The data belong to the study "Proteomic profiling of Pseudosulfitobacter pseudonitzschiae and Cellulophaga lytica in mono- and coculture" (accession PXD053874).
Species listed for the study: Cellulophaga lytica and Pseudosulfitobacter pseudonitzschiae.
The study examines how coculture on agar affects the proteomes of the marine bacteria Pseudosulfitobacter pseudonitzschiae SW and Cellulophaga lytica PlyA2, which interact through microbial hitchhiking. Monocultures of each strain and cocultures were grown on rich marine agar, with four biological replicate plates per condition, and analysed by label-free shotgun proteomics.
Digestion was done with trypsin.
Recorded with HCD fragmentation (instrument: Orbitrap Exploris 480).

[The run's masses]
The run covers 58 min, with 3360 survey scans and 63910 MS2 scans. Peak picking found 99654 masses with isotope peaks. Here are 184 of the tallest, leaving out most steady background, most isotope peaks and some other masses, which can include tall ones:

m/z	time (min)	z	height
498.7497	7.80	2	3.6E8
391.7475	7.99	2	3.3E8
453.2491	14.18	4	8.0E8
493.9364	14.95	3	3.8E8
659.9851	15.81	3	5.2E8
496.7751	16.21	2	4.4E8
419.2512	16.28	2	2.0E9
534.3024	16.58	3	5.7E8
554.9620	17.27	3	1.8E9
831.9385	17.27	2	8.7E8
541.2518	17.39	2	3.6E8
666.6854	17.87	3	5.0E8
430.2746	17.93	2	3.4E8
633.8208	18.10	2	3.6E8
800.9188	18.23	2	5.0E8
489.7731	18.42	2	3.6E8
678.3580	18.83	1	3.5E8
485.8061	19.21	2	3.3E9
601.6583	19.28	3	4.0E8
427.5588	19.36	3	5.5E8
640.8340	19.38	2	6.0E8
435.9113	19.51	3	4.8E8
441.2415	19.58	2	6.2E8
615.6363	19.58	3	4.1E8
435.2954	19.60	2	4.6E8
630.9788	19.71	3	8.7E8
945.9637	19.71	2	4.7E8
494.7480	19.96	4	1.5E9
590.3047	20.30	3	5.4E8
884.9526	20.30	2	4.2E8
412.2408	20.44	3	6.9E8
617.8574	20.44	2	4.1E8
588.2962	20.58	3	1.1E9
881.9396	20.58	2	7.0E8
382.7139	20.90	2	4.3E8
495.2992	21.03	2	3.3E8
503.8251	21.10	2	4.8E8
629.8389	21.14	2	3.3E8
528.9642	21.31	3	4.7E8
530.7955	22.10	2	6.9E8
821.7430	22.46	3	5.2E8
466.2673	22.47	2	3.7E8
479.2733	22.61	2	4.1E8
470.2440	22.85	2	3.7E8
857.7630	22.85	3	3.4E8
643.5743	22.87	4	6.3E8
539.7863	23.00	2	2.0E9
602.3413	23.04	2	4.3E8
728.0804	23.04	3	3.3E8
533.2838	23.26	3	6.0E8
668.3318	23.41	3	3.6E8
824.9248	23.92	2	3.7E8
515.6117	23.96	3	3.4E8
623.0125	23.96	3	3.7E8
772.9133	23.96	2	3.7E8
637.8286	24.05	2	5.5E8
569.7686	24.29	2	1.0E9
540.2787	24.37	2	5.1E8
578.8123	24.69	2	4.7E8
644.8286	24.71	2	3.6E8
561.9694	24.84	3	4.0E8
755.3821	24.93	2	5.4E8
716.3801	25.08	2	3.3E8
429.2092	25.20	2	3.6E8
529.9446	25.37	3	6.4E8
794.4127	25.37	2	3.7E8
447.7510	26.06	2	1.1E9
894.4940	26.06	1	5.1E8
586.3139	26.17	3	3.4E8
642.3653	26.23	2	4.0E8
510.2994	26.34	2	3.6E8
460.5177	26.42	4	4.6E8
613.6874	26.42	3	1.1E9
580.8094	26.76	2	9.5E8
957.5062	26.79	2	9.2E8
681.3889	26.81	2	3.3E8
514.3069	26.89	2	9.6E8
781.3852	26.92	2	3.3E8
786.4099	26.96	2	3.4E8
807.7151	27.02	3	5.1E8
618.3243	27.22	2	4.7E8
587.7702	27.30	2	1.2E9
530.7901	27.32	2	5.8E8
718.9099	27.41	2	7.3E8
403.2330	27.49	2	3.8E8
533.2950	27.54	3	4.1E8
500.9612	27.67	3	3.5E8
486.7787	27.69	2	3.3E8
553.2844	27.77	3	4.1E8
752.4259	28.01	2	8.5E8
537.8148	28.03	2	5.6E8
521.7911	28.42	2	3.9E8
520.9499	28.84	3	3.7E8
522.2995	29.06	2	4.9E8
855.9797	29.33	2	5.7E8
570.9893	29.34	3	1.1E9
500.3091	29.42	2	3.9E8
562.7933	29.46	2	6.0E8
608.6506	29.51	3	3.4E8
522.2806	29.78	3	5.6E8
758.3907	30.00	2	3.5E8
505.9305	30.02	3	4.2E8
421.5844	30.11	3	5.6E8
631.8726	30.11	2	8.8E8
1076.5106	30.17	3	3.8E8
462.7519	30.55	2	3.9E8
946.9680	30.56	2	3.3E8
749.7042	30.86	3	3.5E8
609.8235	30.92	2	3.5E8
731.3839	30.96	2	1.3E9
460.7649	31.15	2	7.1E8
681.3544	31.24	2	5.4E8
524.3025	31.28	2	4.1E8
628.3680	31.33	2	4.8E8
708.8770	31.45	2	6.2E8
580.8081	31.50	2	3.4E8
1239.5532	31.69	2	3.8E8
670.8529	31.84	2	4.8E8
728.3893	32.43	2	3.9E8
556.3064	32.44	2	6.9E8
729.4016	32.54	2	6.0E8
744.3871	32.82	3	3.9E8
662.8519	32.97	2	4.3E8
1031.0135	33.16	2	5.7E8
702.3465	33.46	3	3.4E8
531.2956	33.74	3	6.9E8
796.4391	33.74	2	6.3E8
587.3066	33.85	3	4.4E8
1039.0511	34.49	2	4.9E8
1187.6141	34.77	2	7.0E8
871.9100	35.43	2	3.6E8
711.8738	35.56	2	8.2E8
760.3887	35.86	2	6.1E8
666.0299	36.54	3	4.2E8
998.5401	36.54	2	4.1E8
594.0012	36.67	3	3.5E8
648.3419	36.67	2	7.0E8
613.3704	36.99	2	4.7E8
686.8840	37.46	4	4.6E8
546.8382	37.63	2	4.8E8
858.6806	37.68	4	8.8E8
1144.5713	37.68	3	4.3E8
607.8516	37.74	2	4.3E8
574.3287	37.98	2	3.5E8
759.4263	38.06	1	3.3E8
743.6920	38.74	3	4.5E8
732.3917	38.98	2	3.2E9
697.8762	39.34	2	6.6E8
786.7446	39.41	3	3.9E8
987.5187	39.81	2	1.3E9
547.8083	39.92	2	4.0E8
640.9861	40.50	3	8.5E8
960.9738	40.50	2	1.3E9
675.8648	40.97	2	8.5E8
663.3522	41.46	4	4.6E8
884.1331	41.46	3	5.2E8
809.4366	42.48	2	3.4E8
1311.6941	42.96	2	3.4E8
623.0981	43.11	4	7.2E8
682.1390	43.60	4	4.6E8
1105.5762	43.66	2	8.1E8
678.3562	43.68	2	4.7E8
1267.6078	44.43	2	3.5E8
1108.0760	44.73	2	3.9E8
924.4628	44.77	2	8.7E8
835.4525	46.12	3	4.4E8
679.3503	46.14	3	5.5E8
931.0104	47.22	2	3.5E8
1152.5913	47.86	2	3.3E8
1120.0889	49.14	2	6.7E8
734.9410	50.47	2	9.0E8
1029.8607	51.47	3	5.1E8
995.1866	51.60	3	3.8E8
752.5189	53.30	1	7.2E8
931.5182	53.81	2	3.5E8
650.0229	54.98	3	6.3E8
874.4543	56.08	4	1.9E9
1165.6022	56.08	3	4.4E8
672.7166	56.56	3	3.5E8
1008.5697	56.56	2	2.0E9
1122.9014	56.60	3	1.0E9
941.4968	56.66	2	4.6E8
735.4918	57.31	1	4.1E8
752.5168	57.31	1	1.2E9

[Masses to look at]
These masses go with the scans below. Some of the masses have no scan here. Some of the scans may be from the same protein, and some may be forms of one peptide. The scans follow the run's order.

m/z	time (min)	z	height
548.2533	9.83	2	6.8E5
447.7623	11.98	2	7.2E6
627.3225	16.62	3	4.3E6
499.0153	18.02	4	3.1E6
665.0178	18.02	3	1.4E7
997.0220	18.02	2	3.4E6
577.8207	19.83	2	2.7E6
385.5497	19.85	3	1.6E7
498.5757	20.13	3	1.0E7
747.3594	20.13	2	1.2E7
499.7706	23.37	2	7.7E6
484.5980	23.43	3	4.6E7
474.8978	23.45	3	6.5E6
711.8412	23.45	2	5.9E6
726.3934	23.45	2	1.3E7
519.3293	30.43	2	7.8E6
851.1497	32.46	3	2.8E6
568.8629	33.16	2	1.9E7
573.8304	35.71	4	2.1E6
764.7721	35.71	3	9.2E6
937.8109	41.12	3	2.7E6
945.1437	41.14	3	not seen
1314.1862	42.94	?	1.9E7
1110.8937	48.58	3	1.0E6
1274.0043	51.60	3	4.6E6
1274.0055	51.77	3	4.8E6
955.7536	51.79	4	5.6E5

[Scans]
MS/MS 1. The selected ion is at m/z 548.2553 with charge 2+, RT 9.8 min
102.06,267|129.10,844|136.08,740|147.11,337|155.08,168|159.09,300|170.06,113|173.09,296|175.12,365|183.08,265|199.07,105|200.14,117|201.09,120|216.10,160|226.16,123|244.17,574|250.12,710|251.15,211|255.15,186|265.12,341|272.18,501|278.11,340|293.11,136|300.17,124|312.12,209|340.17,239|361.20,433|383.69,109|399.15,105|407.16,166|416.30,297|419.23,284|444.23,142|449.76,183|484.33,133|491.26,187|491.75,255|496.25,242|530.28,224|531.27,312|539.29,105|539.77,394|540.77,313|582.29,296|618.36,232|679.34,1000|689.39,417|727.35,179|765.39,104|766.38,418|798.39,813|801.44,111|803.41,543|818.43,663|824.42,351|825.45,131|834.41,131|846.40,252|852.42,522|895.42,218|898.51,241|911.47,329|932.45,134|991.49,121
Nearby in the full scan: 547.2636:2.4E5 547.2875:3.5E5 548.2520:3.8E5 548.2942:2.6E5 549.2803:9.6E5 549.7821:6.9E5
Ions assigned:
mz,ion
147.11,y1 +K
419.23,y4 +GNT
582.29,y5 +Y
679.34,y6 +P
340.17,y6(2+)
766.38,y7 +S
383.69,y7(2+)
895.42,y8 +E
201.09,b2 +EA
129.10,y1-18
183.08,b2-18
312.12,b3-18
399.15,b4-18
102.06,a1
173.09,a2
136.08,imm. Y
Interpretation: EAESPYGNTK
Reliability: 99%

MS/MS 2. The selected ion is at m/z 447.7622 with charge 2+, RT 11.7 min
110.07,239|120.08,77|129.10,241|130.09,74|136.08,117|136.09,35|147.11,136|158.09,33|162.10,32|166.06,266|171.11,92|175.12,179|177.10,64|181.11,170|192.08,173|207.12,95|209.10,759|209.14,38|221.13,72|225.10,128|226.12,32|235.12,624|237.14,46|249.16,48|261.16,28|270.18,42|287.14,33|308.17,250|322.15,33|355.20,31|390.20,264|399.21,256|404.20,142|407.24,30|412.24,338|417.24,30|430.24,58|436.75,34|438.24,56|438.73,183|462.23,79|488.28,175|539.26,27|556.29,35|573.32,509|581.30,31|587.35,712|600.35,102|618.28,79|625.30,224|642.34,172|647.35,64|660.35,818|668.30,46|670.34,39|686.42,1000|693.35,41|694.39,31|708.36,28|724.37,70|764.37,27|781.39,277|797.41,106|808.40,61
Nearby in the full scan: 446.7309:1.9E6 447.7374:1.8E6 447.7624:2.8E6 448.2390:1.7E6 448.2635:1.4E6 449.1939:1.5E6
Ions assigned:
mz,ion
175.12,y1 +R
417.24,y3 +LE
488.28,y4 +A
587.35,y5 +V
686.42,y6 +V
412.24,y7(2+) +H
209.10,b2 +AH
308.17,b3 +V
407.24,b4 +V
158.09,y1-17
287.14,y2-17
181.11,a2
110.07,imm. H
Interpretation: AHVVALER
Reliability: 99%
Further peaks fit a co-eluting peptide: IGVYSNNK (2+), giving y1 147.11, b2 171.11, y2 261.16, b3 270.18, y4 462.23, y5 625.30, y6 724.37, y7 781.39

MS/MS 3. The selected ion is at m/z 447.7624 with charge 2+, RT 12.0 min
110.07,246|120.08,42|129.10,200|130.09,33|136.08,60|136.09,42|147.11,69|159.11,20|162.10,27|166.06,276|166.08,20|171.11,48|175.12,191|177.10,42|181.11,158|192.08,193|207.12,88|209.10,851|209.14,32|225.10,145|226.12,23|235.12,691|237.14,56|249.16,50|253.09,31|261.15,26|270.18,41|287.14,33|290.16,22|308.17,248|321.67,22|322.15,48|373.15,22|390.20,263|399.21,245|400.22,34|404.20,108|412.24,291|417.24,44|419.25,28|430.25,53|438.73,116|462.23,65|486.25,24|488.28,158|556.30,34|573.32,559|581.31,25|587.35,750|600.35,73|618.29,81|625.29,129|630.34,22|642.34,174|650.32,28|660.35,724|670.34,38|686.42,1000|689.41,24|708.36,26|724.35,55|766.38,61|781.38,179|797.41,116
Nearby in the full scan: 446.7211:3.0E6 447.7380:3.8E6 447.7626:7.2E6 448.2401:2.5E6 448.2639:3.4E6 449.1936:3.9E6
The same precursor as scan 2 and at about the same time. Shared peaks include scan 2's b2, b3, y1, y3, y4, y5, y6 and y7(2+).
Ions assigned:
mz,ion
175.12,y1 +R
417.24,y3 +LE
488.28,y4 +A
587.35,y5 +V
686.42,y6 +V
412.24,y7(2+) +H
209.10,b2 +AH
308.17,b3 +V
287.14,y2-17
400.22,y3-17
290.16,b3-18
181.11,a2
209.14,internal HV-28
237.14,internal HV
110.07,imm. H
Interpretation: AHVVALER
Reliability: 99%
Further peaks fit a co-eluting peptide: IGVYSNNK (2+), giving y1 147.11, b2 171.11, y2 261.15, b3 270.18, y4 462.23, y5 625.29, y7 781.38

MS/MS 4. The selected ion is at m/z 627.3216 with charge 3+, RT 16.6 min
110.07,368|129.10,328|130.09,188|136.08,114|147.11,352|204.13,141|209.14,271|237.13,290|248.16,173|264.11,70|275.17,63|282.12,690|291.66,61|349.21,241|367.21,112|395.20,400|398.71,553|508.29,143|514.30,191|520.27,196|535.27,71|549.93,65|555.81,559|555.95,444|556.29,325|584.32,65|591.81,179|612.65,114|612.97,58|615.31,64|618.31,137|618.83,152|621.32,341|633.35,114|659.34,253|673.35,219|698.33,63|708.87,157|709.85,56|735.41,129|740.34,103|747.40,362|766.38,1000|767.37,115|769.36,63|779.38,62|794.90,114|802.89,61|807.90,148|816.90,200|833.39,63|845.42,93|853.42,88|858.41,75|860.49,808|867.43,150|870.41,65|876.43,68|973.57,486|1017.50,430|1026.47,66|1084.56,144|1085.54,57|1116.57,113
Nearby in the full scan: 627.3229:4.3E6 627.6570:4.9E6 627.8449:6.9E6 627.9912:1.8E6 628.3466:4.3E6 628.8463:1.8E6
Ions assigned:
mz,ion
147.11,y1 +K
248.16,y2 +T
349.21,y3 +T
535.27,y5 +AD
698.33,y6 +Y
769.36,y7 +A
870.41,y8 +T
1084.56,y10 +IT
398.71,b7(2+)
556.29,b10(2+) +ITT
591.81,b11(2+) +A
673.35,b12(2+) +Y
708.87,b13(2+) +A
766.38,b14(2+) +D
816.90,b15(2+) +T
867.43,b16(2+) +T
129.10,y1-18
130.09,y1-17
779.38,b7-17
807.90,b15-18(2+)
858.41,b16-18(2+)
621.32,precursor-18(3+)
136.08,imm. Y
Interpretation: VDRRPGDITTAYADTTK
Reliability: 99%

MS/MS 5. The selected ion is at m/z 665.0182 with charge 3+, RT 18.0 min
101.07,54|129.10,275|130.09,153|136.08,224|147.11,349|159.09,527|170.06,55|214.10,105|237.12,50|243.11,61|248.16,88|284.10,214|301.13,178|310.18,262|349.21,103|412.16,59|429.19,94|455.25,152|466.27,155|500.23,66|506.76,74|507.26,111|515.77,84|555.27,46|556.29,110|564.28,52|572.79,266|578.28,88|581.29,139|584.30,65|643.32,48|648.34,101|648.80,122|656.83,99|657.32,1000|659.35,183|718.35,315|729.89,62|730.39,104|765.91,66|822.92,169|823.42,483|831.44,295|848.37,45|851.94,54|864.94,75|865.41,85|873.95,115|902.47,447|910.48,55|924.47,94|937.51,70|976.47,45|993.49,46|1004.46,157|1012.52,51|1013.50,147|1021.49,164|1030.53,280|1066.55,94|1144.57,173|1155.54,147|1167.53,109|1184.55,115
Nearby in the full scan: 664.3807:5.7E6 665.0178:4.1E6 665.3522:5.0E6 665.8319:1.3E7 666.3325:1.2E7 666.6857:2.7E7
Against scan 4, this peptide measures about 113.09 Da heavier. Recurring here: scan 4's y1, y2 and y3. Moved by the same mass, divided by the ion's charge: that scan's b7(2+) to 455.25 (b8(2+) here), b12(2+) to 729.89 (b13(2+) here), b14(2+) to 822.92 (b15(2+) here).
Ions assigned:
mz,ion
147.11,y1 +K
248.16,y2 +T
349.21,y3 +T
455.25,b8(2+)
729.89,b13(2+)
822.92,b15(2+) +AD
129.10,y1-18
130.09,y1-17
310.18,b3-18
659.35,precursor-17(3+)
136.08,imm. Y
730.39,b13(2+)+i
Interpretation: IVDRRPGDITTAYADTTK
Reliability: 90%
Further peaks fit a co-eluting peptide: WNQALHDGVYK (2+), giving b2 301.13, b3 429.19, y4 466.27, b4 500.23, y5 581.29, y6 718.35, y7 831.44, y8 902.47, b9 1021.49, y9 1030.53, y10 1144.57, b10 1184.55

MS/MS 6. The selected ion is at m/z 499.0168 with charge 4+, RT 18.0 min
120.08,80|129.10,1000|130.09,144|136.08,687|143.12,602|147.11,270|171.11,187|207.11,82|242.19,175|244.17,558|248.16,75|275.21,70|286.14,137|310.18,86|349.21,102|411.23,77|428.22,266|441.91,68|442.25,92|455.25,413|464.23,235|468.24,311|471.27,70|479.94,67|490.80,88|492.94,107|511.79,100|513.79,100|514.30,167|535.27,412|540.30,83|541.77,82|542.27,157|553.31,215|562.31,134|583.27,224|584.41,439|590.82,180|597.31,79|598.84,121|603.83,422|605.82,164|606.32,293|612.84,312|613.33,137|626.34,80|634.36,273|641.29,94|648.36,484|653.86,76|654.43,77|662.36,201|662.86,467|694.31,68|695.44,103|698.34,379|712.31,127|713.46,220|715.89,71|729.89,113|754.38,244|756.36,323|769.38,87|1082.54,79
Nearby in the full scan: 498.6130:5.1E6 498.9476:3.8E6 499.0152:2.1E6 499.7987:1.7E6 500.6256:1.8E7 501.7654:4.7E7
The same neutral mass as scan 5, at another charge and at about the same time. Recurring here: scan 5's b8(2+), b13(2+), y1, y2 and y3.
Ions assigned:
mz,ion
147.11,y1 +K
248.16,y2 +T
349.21,y3 +T
464.23,y4 +D
535.27,y5 +A
698.34,y6 +Y
769.38,y7 +A
455.25,b8(2+)
511.79,b9(2+) +I
562.31,b10(2+) +T
612.84,b11(2+) +T
648.36,b12(2+) +A
729.89,b13(2+) +Y
129.10,y1-18
130.09,y1-17
310.18,b3-18
553.31,b10-18(2+)
603.83,b11-18(2+)
286.14,internal GDI
136.08,imm. Y
Interpretation: IVDRRPGDITTAYADTTK
Reliability: 99%

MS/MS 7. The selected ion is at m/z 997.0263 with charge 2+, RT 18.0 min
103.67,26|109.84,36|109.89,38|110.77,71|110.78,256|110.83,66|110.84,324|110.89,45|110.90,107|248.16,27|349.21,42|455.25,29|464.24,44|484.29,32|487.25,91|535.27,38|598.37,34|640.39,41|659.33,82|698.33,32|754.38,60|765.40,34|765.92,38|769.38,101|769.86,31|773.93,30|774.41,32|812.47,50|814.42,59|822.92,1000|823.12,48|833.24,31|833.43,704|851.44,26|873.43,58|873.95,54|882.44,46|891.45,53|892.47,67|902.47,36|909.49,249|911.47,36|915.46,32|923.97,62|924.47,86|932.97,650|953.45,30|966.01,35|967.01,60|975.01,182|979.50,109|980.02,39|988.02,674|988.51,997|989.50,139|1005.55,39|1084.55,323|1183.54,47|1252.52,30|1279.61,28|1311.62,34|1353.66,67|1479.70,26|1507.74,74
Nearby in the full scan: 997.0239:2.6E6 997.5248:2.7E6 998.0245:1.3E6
The same neutral mass as scan 6, at another charge and at about the same time. Recurring here: that scan's y2, y3, y4, y5, y6 and y7.
Ions assigned:
mz,ion
248.16,y2 +TK
349.21,y3 +T
464.24,y4 +D
535.27,y5 +A
698.33,y6 +Y
769.38,y7 +A
1084.55,y10 +ITT
1353.66,y13 +PGD
833.43,y15(2+) +RR
484.29,b4
640.39,b5 +R
909.49,b8 +PGD
765.40,b14(2+)
822.92,b15(2+) +D
873.43,b16(2+) +T
923.97,b17(2+) +T
953.45,y9-18
882.44,y16-17(2+)
892.47,b8-17
1005.55,b9-17
814.42,b15-17(2+)
915.46,b17-17(2+)
988.02,precursor-18(2+)
988.51,precursor-17(2+)
924.47,b17(2+)+i
Interpretation: IVDRRPGDITTAYADTTK
Reliability: 99%

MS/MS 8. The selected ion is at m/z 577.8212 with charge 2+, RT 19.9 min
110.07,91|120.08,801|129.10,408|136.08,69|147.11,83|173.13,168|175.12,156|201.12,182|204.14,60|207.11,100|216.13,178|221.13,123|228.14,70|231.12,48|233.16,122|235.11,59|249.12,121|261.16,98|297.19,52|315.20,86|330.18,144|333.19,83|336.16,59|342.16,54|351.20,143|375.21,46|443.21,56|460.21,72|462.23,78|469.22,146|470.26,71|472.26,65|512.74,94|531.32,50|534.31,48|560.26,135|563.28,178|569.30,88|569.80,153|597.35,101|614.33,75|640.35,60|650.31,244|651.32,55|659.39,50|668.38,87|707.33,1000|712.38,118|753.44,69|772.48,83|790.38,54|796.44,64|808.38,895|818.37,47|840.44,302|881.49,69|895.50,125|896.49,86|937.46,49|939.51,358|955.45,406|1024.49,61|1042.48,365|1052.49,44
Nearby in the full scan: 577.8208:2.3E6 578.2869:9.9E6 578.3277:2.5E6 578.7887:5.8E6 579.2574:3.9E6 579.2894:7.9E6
Ions assigned:
mz,ion
175.12,y1 +R
597.35,y4 +FFK
712.38,y5 +D
840.44,y6 +Q
939.51,y7 +V
470.26,y7(2+)
534.31,y8(2+) +K
216.13,b2 +SK
315.20,b3 +V
297.19,b3-18
569.30,precursor-17(2+)
120.08,imm. F
Interpretation: SKVQDFFKR
Reliability: 99%
Further peaks fit a co-eluting peptide: LSFTGSTETGR (2+), giving b2 201.12, y3 333.19, y4 462.23, y5 563.28, y6 650.31, y7 707.33, y8 808.38, y9 955.45, y10 1042.48

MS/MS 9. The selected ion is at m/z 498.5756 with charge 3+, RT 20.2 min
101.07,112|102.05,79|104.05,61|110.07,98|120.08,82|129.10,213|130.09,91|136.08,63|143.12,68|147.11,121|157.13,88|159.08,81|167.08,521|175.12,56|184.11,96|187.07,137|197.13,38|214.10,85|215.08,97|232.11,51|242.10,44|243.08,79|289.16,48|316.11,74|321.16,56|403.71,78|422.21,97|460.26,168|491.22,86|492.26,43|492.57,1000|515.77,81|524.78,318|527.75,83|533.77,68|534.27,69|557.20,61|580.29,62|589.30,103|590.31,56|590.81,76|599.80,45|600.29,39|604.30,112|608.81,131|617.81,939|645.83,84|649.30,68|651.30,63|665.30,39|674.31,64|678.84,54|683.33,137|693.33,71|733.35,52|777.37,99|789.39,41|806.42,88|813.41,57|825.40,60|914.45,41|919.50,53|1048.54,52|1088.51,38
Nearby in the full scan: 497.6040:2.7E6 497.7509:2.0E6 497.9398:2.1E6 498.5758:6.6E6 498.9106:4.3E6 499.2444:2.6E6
Ions assigned:
mz,ion
147.11,y1 +K
321.16,y2 +C[+71.0371]
422.21,y3 +T
693.33,y5 +RD
806.42,y6 +I
403.71,y6(2+)
919.50,y7 +I
460.26,y7(2+)
1048.54,y8 +E
524.78,y8(2+)
589.30,y9(2+) +E
617.81,y10(2+) +G
683.33,y11(2+) +M
674.31,b11(2+)
129.10,y1-18
130.09,y1-17
789.39,y6-17
515.77,y8-18(2+)
580.29,y9-18(2+)
608.81,y10-18(2+)
242.10,b2-18
243.08,b2-17
557.20,b5-18
527.75,b9-18(2+)
665.30,b11-18(2+)
101.07,a1
232.11,a2
492.57,precursor-18(3+)
159.08,internal GE-28
187.07,internal GE
316.11,internal GEE
102.05,imm. E
104.05,imm. M
Interpretation: QMGEEIIRDTC[+71.0371]K
Reliability: 90%

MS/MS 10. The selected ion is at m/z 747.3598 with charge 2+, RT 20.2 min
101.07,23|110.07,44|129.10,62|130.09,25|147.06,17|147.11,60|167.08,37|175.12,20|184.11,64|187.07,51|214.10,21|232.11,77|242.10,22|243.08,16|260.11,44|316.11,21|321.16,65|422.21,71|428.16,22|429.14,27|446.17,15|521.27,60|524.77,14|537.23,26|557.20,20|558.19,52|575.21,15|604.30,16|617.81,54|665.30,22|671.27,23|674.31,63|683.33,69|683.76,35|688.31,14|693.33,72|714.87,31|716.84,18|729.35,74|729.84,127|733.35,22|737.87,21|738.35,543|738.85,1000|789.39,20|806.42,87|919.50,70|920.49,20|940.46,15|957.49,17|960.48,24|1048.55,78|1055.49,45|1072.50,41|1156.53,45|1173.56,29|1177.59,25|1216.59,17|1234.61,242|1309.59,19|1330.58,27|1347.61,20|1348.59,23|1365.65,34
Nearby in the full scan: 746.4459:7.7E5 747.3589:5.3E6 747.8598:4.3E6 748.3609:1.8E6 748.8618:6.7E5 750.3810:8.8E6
Same neutral mass as scan 9, in a different charge state and at about the same time. Recurring here: that scan's y3, y5, y6, y7, y8, y8(2+), y10(2+) and y11(2+).
Ions assigned:
mz,ion
147.11,y1 +K
321.16,y2 +C[+71.0371]
422.21,y3 +T
537.23,y4 +D
693.33,y5 +R
806.42,y6 +I
919.50,y7 +I
1048.55,y8 +E
524.77,y8(2+)
1177.59,y9 +E
1234.61,y10 +G
617.81,y10(2+)
1365.65,y11 +M
683.33,y11(2+)
260.11,b2 +QM
446.17,b4 +GE
575.21,b5 +E
688.31,b6 +I
957.49,b8 +IR
1072.50,b9 +D
1173.56,b10 +T
1347.61,b11 +C[+71.0371]
674.31,b11(2+)
129.10,y1-18
130.09,y1-17
789.39,y6-17
1216.59,y10-18
242.10,b2-18
243.08,b2-17
428.16,b4-18
429.14,b4-17
557.20,b5-18
558.19,b5-17
671.27,b6-17
940.46,b8-17
1055.49,b9-17
1156.53,b10-17
1330.58,b11-17
665.30,b11-18(2+)
101.07,a1
232.11,a2
738.35,precursor-18(2+)
738.85,precursor-17(2+)
187.07,internal GE
316.11,internal GEE
Interpretation: QMGEEIIRDTC[+71.0371]K
Reliability: 90%

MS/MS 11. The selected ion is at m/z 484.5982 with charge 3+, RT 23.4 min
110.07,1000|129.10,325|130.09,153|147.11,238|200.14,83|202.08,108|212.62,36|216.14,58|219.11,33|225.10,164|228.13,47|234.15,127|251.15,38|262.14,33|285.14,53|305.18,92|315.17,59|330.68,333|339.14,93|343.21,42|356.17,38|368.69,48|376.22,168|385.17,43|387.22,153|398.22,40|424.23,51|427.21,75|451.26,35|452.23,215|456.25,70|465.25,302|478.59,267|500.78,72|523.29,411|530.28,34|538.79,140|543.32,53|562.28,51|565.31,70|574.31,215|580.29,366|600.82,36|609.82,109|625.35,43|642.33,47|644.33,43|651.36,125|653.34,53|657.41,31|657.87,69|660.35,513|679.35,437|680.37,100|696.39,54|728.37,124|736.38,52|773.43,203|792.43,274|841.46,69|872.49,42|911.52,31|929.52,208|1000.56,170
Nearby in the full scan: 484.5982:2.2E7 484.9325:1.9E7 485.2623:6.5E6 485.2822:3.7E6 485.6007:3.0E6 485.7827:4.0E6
Ions assigned:
mz,ion
147.11,y1 +K
234.15,y2 +S
305.18,y3 +A
376.22,y4 +A
523.29,y5 +F
660.35,y6 +H
330.68,y6(2+)
773.43,y7 +I
387.22,y7(2+)
872.49,y8 +V
929.52,y9 +G
1000.56,y10 +A
500.78,y10(2+)
657.87,y13(2+) +SNI
225.10,b2 +HS
339.14,b3 +N
452.23,b4 +I
262.14,b5(2+) +A
580.29,b6 +G
679.35,b7 +V
792.43,b8 +I
465.25,b9(2+) +H
538.79,b10(2+) +F
574.31,b11(2+) +A
609.82,b12(2+) +A
653.34,b13(2+) +S
129.10,y1-18
130.09,y1-17
216.14,y2-18
642.33,y6-18
562.28,b6-18
456.25,b9-18(2+)
600.82,b12-18(2+)
644.33,b13-18(2+)
424.23,a4
651.36,a7
478.59,precursor-18(3+)
200.14,internal NI-28
202.08,internal SN
219.11,internal FA
228.13,internal NI
251.15,internal IH
285.14,internal HF
315.17,internal SNI
356.17,internal HFA
398.22,internal IHF
427.21,internal HFAA
110.07,imm. H
Interpretation: HSNIAGVIHFAASK
Reliability: 99%

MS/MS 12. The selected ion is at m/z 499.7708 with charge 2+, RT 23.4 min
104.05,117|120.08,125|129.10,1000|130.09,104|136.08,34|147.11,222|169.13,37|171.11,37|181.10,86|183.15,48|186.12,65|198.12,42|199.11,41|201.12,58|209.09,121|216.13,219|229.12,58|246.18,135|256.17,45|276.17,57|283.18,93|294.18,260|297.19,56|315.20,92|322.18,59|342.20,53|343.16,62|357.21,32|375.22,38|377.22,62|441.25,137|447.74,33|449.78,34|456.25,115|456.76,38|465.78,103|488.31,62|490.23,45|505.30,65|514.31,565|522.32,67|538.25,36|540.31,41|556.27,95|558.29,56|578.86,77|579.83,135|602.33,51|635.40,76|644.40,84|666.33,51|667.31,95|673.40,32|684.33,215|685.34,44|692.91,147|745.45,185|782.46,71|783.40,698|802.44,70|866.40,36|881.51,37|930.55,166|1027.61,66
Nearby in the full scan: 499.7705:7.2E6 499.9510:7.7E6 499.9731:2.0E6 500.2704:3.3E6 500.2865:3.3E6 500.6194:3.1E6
Against scan 8, this peptide measures about 156.10 Da lighter. Recurring here: that scan's b2 and b3. Moved by the same mass, divided by the ion's charge: that scan's y4 to 441.25 (y3 here), y5 to 556.27 (y4 here), y6 to 684.33 (y5 here), y7 to 783.40 (y6 here), y8(2+) to 456.25 (y7(2+) here).
Ions assigned:
mz,ion
147.11,y1 +K
294.18,y2 +F
441.25,y3 +F
556.27,y4 +D
684.33,y5 +Q
783.40,y6 +V
456.25,y7(2+) +K
216.13,b2 +SK
315.20,b3 +V
558.29,b5 +QD
129.10,y1-18
130.09,y1-17
276.17,y2-18
666.33,y5-18
667.31,y5-17
447.74,y7-17(2+)
198.12,b2-18
199.11,b2-17
297.19,b3-18
343.16,internal VQD
490.23,internal VQDF
120.08,imm. F
Interpretation: SKVQDFFK
Reliability: 99%
Further peaks fit a co-eluting peptide: EPIMPGKTGVIEVK (3+), giving y2 246.18, y3 375.22, y4 488.31, y6 644.40, y7 745.45, y10 1027.61

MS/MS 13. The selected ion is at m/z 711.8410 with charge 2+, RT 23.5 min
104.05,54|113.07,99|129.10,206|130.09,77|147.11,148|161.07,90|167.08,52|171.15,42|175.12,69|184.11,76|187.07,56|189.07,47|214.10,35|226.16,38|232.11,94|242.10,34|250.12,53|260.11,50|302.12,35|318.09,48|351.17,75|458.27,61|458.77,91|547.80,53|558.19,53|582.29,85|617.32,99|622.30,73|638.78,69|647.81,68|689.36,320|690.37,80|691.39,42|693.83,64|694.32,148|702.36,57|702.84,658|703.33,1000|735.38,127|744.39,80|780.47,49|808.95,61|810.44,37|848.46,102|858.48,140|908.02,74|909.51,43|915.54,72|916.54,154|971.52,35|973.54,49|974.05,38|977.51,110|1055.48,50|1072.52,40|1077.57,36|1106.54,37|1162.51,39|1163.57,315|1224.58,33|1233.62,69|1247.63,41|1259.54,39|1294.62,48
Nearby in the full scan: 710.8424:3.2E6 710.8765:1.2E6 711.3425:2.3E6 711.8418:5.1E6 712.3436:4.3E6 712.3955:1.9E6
Relative to scan 9, this peptide measures about 71.04 Da lighter. Recurring here: scan 9's y1. Moved by the same mass, divided by the ion's charge: scan 9's b11(2+) to 638.78, y2 to 250.12, y3 to 351.17, y5 to 622.30, y6 to 735.38.
Ions assigned:
mz,ion
147.11,y1 +K
250.12,y2 +C
351.17,y3 +T
622.30,y5 +RD
735.38,y6 +I
848.46,y7 +I
977.51,y8 +E
1106.54,y9 +E
1163.57,y10 +G
582.29,y10(2+)
1294.62,y11 +M
647.81,y11(2+)
260.11,b2 +QM
638.78,b11(2+)
129.10,y1-18
130.09,y1-17
242.10,b2-18
558.19,b5-17
1055.48,b9-17
1259.54,b11-17
232.11,a2
702.84,precursor-18(2+)
703.33,precursor-17(2+)
161.07,internal MG-28
187.07,internal GE
189.07,internal MG
104.05,imm. M
Interpretation: QMGEEIIRDTCK
Reliability: 90%

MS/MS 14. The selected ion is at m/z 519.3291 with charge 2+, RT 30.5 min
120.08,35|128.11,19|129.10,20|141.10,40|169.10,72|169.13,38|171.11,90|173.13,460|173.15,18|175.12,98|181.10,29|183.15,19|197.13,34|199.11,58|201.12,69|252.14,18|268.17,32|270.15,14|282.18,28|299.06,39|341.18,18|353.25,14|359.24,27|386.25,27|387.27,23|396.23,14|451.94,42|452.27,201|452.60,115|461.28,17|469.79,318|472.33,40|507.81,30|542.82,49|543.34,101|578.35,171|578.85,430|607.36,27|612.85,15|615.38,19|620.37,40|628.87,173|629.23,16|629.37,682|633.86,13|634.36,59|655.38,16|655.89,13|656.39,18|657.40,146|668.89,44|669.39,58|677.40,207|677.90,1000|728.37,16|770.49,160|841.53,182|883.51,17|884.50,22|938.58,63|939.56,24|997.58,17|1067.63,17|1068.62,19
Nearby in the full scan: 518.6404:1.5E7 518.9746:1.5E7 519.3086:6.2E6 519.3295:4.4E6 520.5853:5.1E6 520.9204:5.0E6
Ions assigned:
mz,ion
175.12,y1 +R
359.24,y3 +AL
472.33,y4 +I
657.40,y6 +NA
770.49,y7 +L
841.53,y8 +A
938.58,y9 +P
469.79,y9(2+)
197.13,b2 +VP
268.17,b3 +A
461.28,y9-17(2+)
169.13,a2
Interpretation: VPALNAIALR
Reliability: 99%

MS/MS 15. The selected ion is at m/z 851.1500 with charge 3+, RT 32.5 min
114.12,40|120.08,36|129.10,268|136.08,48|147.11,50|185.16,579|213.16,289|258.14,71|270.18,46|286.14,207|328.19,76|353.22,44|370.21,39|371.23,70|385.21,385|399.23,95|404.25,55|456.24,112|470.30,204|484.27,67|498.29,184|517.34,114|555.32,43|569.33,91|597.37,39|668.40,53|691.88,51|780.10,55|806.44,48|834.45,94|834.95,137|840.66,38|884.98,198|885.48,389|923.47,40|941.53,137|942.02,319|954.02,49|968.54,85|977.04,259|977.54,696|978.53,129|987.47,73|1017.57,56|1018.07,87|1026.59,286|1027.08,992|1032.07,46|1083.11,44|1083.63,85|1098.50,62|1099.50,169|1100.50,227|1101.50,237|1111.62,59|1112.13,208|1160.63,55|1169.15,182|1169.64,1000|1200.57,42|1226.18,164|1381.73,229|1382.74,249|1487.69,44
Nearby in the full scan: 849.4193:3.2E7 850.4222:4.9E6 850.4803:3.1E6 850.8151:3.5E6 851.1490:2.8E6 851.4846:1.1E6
Ions assigned:
mz,ion
147.11,y1 +K
404.25,y3 +KE
517.34,y4 +L
1381.73,y11
834.45,y14(2+) +GTK
884.98,y15(2+) +T
941.53,y16(2+) +I
977.04,y17(2+) +A
1026.59,y18(2+) +V
1083.11,y19(2+) +I
1111.62,y20(2+) +G
1169.15,y21(2+) +D
213.16,b2 +VL
328.19,b3 +D
385.21,b4 +G
498.29,b5 +I
597.37,b6 +V
668.40,b7 +A
129.10,y1-18
258.14,y2-18
968.54,y17-17(2+)
1017.57,y18-18(2+)
1018.07,y18-17(2+)
1160.63,y21-17(2+)
185.16,a2
470.30,a5
270.18,internal GIV
286.14,internal LDG
371.23,internal LKE
399.23,internal LDGI
120.08,imm. F
834.95,y14(2+)+i
885.48,y15(2+)+i
977.54,y17(2+)+i
1112.13,y20(2+)+i
1169.64,y21(2+)+i
1382.74,y11+i
Interpretation: VLDGIVAITGTKPTFEKFDLKEK via the M+2 peak
Reliability: 99%

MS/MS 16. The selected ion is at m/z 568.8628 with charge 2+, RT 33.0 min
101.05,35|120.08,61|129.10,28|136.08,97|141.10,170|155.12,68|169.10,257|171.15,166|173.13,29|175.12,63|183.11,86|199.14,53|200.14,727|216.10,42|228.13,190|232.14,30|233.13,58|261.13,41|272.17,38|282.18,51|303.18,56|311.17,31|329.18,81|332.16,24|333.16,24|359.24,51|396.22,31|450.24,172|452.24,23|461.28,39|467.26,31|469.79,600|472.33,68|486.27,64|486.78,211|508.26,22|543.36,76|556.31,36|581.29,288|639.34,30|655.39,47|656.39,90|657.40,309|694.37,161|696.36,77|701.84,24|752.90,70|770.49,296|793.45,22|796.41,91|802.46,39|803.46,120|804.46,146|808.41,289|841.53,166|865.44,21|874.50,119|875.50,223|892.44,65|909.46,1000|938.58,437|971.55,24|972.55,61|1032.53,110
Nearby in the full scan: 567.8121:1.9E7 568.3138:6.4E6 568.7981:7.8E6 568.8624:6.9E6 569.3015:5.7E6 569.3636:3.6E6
Compared with scan 14, this peptide measures about 99.07 Da heavier. Recurring here: that scan's y1, y3, y4, y6, y7, y8, y9 and y9(2+).
Ions assigned:
mz,ion
175.12,y1 +R
359.24,y3 +AL
472.33,y4 +I
543.36,y5 +A
657.40,y6 +N
770.49,y7 +L
841.53,y8 +A
938.58,y9 +P
469.79,y9(2+)
199.14,b2 +VV
461.28,y9-17(2+)
171.15,a2
282.18,internal PAL
396.22,internal PALN
467.26,internal PALNA
Interpretation: VVPALNAIALR
Reliability: 99%
Further peaks fit a co-eluting peptide: NITNLMFAGR (2+), giving b2 228.13, y2 232.14, y3 303.18, b3 329.18, y4 450.24, b5 556.31, y5 581.29, y6 694.37, y7 808.41, y8 909.46

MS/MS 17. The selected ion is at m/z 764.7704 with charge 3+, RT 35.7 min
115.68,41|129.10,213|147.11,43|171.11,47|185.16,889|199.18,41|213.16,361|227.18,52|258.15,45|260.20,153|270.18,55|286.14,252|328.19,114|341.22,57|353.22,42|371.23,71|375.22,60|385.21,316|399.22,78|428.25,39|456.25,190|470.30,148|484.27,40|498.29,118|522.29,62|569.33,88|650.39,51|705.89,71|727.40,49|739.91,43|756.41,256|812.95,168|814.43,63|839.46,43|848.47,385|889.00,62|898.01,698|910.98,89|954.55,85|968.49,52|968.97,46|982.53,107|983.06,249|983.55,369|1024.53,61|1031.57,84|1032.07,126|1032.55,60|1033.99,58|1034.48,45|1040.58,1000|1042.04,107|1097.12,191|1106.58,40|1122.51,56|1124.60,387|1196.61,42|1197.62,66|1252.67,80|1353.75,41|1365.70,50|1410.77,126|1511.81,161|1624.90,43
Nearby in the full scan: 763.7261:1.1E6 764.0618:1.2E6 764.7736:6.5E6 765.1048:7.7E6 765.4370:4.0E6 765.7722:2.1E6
Ions assigned:
mz,ion
147.11,y1 +K
260.20,y2 +L
375.22,y3 +D
522.29,y4 +F
650.39,y5 +K
1124.60,y9
1353.75,y11 +TK
1410.77,y12 +G
705.89,y12(2+)
1511.81,y13 +T
756.41,y13(2+)
1624.90,y14 +I
812.95,y14(2+)
848.47,y15(2+) +A
898.01,y16(2+) +V
954.55,y17(2+) +I
983.06,y18(2+) +G
1040.58,y19(2+) +D
1097.12,y20(2+) +L
213.16,b2 +VL
328.19,b3 +D
385.21,b4 +G
498.29,b5 +I
129.10,y1-18
1106.58,y9-18
839.46,y15-18(2+)
889.00,y16-18(2+)
1031.57,y19-18(2+)
1032.07,y19-17(2+)
185.16,a2
470.30,a5
171.11,internal GI
258.15,internal EK
270.18,internal GIV
286.14,internal LDG
341.22,internal GIVA
399.22,internal LDGI
428.25,internal TKPT
Interpretation: VLDGIVAITGTKPTFEKFDLK
Reliability: 99%

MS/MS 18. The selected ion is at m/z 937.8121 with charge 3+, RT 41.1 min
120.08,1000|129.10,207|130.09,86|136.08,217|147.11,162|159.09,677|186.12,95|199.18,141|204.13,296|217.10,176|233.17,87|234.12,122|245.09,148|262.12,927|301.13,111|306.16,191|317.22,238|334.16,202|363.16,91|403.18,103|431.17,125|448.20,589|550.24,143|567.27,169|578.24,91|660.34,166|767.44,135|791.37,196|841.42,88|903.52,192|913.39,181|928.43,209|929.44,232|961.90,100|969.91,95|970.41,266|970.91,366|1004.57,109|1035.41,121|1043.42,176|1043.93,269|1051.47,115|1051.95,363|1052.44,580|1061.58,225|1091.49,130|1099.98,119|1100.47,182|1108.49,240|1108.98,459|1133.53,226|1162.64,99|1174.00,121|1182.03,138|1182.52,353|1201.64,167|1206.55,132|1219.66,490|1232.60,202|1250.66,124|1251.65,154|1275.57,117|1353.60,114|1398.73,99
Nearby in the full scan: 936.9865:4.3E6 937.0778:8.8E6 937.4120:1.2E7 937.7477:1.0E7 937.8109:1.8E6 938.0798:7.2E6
Ions assigned:
mz,ion
147.11,y1 +K
903.52,y9
1004.57,y10 +T
1061.58,y11 +G
1162.64,y12 +T
1219.66,y13 +G
841.42,b9
1133.53,b11 +YE
1232.60,b12 +V
129.10,y1-18
130.09,y1-17
1201.64,y13-18
199.18,a2
120.08,imm. F
136.08,imm. Y
Interpretation: LIGGNNSANYEVFNVGTGTGSSVLEAIK
Reliability: 90%
Further peaks fit a co-eluting peptide: FNWFLYNNNDEFNYHMNNDLGK (3+), giving y2 204.13, b2 262.12, y3 317.22, b3 448.20, y6 660.34, y7 791.37, y8 928.43

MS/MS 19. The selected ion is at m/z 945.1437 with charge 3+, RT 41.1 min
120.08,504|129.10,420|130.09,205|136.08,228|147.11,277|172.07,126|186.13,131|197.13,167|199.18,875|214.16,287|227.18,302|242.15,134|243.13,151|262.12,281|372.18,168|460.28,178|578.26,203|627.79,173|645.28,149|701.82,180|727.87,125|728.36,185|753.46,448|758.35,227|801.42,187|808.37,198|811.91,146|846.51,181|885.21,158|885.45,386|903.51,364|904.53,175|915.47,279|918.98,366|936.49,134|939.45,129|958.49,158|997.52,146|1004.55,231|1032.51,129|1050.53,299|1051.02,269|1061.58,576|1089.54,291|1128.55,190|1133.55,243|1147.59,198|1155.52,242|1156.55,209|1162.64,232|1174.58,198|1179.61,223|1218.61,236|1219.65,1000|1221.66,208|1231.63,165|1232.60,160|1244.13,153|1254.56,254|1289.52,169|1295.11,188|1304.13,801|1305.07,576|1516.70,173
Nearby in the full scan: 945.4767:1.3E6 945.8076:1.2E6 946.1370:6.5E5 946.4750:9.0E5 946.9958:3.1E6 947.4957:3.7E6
Ions assigned:
mz,ion
147.11,y1 +K
460.28,y4 +EAI
903.51,y9
1004.55,y10 +T
1061.58,y11 +G
1162.64,y12 +T
1219.65,y13 +G
915.47,y18(2+)
1089.54,y21(2+) +ANY
1304.13,y26(2+)
227.18,b2 +LI
1155.52,b11
1254.56,b12 +V
129.10,y1-18
130.09,y1-17
1295.11,y26-18(2+)
199.18,a2
939.45,precursor-17(3+)
172.07,internal GN
243.13,internal LE
262.12,internal FN
120.08,imm. F
136.08,imm. Y
Interpretation: LIGGNNSANYEVFNVGTGTGSSVLEAIK plus a sodium ion in place of a proton (+21.982 Da), site not determined
Reliability: 40%

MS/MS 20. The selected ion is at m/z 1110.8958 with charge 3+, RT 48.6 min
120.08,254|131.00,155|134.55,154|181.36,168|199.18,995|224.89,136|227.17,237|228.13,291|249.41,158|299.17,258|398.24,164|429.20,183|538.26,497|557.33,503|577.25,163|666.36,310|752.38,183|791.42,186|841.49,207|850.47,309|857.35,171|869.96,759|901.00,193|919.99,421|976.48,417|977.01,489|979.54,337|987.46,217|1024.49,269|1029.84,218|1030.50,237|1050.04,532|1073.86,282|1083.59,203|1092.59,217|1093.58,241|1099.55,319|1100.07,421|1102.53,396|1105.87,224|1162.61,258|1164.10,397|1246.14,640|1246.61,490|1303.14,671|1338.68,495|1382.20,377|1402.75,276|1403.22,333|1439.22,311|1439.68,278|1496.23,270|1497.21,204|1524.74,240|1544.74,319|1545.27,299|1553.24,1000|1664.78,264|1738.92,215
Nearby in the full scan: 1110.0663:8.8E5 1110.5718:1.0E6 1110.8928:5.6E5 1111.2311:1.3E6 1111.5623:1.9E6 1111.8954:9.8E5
Ions assigned:
mz,ion
538.26,y4
666.36,y5 +K
850.47,y7 +AI
979.54,y8 +E
1092.59,y9 +L
1738.92,y17
869.96,y17(2+)
1050.04,y20(2+) +FNV
1164.10,y22(2+) +EV
227.17,b2 +LI
987.46,b10-17
199.18,a2
228.13,internal IGG
120.08,imm. F
Interpretation: LIGGNNSANYEVFNVGTGTGSSVLEAIKSFER
Reliability: 90%

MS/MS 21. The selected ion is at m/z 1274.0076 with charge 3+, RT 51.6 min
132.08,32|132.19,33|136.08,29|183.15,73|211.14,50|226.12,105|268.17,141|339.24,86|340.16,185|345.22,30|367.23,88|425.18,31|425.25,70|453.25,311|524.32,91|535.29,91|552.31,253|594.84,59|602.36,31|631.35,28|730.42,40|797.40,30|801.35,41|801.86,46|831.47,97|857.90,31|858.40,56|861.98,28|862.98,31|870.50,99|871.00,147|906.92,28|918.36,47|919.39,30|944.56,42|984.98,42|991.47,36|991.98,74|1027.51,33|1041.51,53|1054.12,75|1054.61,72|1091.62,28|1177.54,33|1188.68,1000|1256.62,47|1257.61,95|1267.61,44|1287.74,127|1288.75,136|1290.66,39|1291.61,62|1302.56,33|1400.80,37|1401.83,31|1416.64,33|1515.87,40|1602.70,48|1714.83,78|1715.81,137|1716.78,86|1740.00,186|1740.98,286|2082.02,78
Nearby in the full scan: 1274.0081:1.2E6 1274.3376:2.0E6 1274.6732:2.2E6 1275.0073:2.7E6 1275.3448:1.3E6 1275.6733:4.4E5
Ions assigned:
mz,ion
345.22,y3 +GLR
602.36,y6 +TGV
730.42,y7 +Q
831.47,y8 +T
944.56,y9 +I
1091.62,y10 +F
1188.68,y11 +P
594.84,y11(2+)
1287.74,y12 +V
1400.80,y13 +L
1740.00,y16 +PQN
870.50,y16(2+)
425.18,b3 +YFN
1302.56,b12
801.35,b15(2+) +IGE
857.90,b16(2+) +L
991.47,b19(2+) +PIG
861.98,y16-17(2+)
268.17,internal PIG
340.16,internal PQN
367.23,internal PIGV
453.25,internal PQNL
552.31,internal PQNLV
136.08,imm. Y
801.86,b15(2+)+i
858.40,b16(2+)+i
871.00,y16(2+)+i
991.98,b19(2+)+i
1288.75,y12+i
Interpretation: YFNPMGAHPSAEIGELPIGVPQNLVPFITQTGVGLR
Reliability: 90%

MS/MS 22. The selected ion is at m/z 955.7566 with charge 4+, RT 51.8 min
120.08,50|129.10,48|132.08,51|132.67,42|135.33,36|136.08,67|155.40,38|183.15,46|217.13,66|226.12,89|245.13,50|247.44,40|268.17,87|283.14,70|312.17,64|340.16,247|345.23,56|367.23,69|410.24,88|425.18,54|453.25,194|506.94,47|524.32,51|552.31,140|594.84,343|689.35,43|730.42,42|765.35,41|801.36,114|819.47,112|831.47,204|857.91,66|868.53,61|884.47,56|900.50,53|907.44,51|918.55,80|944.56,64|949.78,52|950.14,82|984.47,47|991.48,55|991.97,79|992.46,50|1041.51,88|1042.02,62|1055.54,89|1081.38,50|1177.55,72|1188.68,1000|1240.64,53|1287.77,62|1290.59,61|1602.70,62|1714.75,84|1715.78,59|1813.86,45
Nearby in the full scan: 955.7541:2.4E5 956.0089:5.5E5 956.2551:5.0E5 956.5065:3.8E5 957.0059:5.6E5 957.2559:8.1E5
Same neutral mass as scan 21, in a different charge state and at about the same time. Shared peaks include that scan's b19(2+), y3, y7, y8, y9, y11, y11(2+) and y12.
Ions assigned:
mz,ion
345.23,y3 +GLR
730.42,y7
831.47,y8 +T
944.56,y9 +I
1188.68,y11 +PF
594.84,y11(2+)
1287.77,y12 +V
425.18,b3 +YFN
801.36,b15(2+)
857.91,b16(2+) +L
991.48,b19(2+) +PIG
283.14,a2
217.13,internal PF-28
226.12,internal PQ
245.13,internal PF
268.17,internal PIG
340.16,internal PQN
367.23,internal PIGV
453.25,internal PQNL
552.31,internal PQNLV
120.08,imm. F
136.08,imm. Y
Interpretation: YFNPMGAHPSAEIGELPIGVPQNLVPFITQTGVGLR
Reliability: 90%

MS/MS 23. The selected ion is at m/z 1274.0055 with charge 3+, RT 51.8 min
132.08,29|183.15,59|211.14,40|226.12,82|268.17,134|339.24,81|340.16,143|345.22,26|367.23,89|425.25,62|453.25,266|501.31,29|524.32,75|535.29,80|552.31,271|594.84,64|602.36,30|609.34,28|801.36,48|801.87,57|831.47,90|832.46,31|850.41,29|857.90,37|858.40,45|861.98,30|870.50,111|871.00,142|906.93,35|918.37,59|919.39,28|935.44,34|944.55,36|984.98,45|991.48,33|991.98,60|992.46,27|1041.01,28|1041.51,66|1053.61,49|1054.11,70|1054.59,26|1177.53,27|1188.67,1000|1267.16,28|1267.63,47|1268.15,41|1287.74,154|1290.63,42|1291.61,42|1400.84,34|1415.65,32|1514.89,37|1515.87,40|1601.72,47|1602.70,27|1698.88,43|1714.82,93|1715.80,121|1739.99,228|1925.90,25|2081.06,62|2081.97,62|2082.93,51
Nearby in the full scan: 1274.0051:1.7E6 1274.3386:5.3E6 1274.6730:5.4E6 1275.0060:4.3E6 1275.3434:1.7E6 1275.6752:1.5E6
Same neutral mass as scan 22, in a different charge state and at about the same time. Shared peaks include scan 22's b16(2+), b19(2+), y3, y8, y9, y11, y11(2+) and y12.
Ions assigned:
mz,ion
345.22,y3 +GLR
501.31,y5 +GV
602.36,y6 +T
831.47,y8 +TQ
944.55,y9 +I
1188.67,y11 +PF
594.84,y11(2+)
1287.74,y12 +V
1400.84,y13 +L
1514.89,y14 +N
1739.99,y16 +PQ
870.50,y16(2+)
1053.61,y20(2+)
1415.65,b13
1601.72,b15 +GE
801.36,b15(2+)
857.90,b16(2+) +L
991.48,b19(2+) +PIG
1041.01,b20(2+) +V
861.98,y16-17(2+)
183.15,internal LP-28
211.14,internal LP
226.12,internal PQ
268.17,internal PIG
340.16,internal PQN
367.23,internal PIGV
453.25,internal PQNL
552.31,internal PQNLV
801.87,b15(2+)+i
858.40,b16(2+)+i
871.00,y16(2+)+i
991.98,b19(2+)+i
1041.51,b20(2+)+i
Interpretation: YFNPMGAHPSAEIGELPIGVPQNLVPFITQTGVGLR
Reliability: 90%

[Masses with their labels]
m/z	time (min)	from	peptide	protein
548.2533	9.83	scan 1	EAESPYGNTK	UDP-glucose 4-epimerase (F0RAA1)
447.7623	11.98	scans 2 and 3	AHVVALER	UDP-glucose 4-epimerase (F0RAA1)
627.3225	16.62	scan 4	VDRRPGDITTAYADTTK	UDP-glucose 4-epimerase (F0RAA1)
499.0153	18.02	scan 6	IVDRRPGDITTAYADTTK	UDP-glucose 4-epimerase (F0RAA1)
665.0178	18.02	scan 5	IVDRRPGDITTAYADTTK	UDP-glucose 4-epimerase (F0RAA1)
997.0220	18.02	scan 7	IVDRRPGDITTAYADTTK	UDP-glucose 4-epimerase (F0RAA1)
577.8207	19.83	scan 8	SKVQDFFKR	UDP-glucose 4-epimerase (F0RAA1)
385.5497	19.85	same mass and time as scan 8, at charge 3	SKVQDFFKR	UDP-glucose 4-epimerase (F0RAA1)
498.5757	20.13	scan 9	QMGEEIIRDTC[+71.0371]K	UDP-glucose 4-epimerase (F0RAA1)
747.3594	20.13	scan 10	QMGEEIIRDTC[+71.0371]K	UDP-glucose 4-epimerase (F0RAA1)
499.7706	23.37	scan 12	SKVQDFFK	UDP-glucose 4-epimerase (F0RAA1)
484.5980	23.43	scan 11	HSNIAGVIHFAASK	UDP-glucose 4-epimerase (F0RAA1)
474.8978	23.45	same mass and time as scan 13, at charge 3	QMGEEIIRDTCK	UDP-glucose 4-epimerase (F0RAA1)
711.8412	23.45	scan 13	QMGEEIIRDTCK	UDP-glucose 4-epimerase (F0RAA1)
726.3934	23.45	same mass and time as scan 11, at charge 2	HSNIAGVIHFAASK	UDP-glucose 4-epimerase (F0RAA1)
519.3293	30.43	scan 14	VPALNAIALR	UDP-glucose 4-epimerase (F0RAA1)
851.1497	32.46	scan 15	VLDGIVAITGTKPTFEKFDLKEK via the M+2 peak	UDP-glucose 4-epimerase (F0RAA1)
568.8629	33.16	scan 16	VVPALNAIALR	UDP-glucose 4-epimerase (F0RAA1)
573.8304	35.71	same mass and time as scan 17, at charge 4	VLDGIVAITGTKPTFEKFDLK	UDP-glucose 4-epimerase (F0RAA1)
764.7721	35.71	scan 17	VLDGIVAITGTKPTFEKFDLK	UDP-glucose 4-epimerase (F0RAA1)
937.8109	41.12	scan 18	LIGGNNSANYEVFNVGTGTGSSVLEAIK	UDP-glucose 4-epimerase (F0RAA1)
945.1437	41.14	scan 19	LIGGNNSANYEVFNVGTGTGSSVLEAIK plus a sodium ion in place of a proton (+21.982 Da), site not determined (only a guess)	UDP-glucose 4-epimerase (F0RAA1), if the peptide is right
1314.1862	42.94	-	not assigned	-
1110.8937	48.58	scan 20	LIGGNNSANYEVFNVGTGTGSSVLEAIKSFER	UDP-glucose 4-epimerase (F0RAA1)
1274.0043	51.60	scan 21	YFNPMGAHPSAEIGELPIGVPQNLVPFITQTGVGLR	UDP-glucose 4-epimerase (F0RAA1)
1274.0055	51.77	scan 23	YFNPMGAHPSAEIGELPIGVPQNLVPFITQTGVGLR	UDP-glucose 4-epimerase (F0RAA1)
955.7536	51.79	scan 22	YFNPMGAHPSAEIGELPIGVPQNLVPFITQTGVGLR	UDP-glucose 4-epimerase (F0RAA1)

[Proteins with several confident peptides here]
- Scans 1, 2, 3, 4, 5, 6, 7, 8, 9, 10, 11, 12, 13, 14, 15, 16, 17, 18, 20, 21, 22 and 23: 15 peptides of UDP-glucose 4-epimerase (Celly_1621, F0RAA1). These scans cover residues 40-85, 145-213, 243-282 and 292-309 of its 338 residues. Scan 19 may belong here too.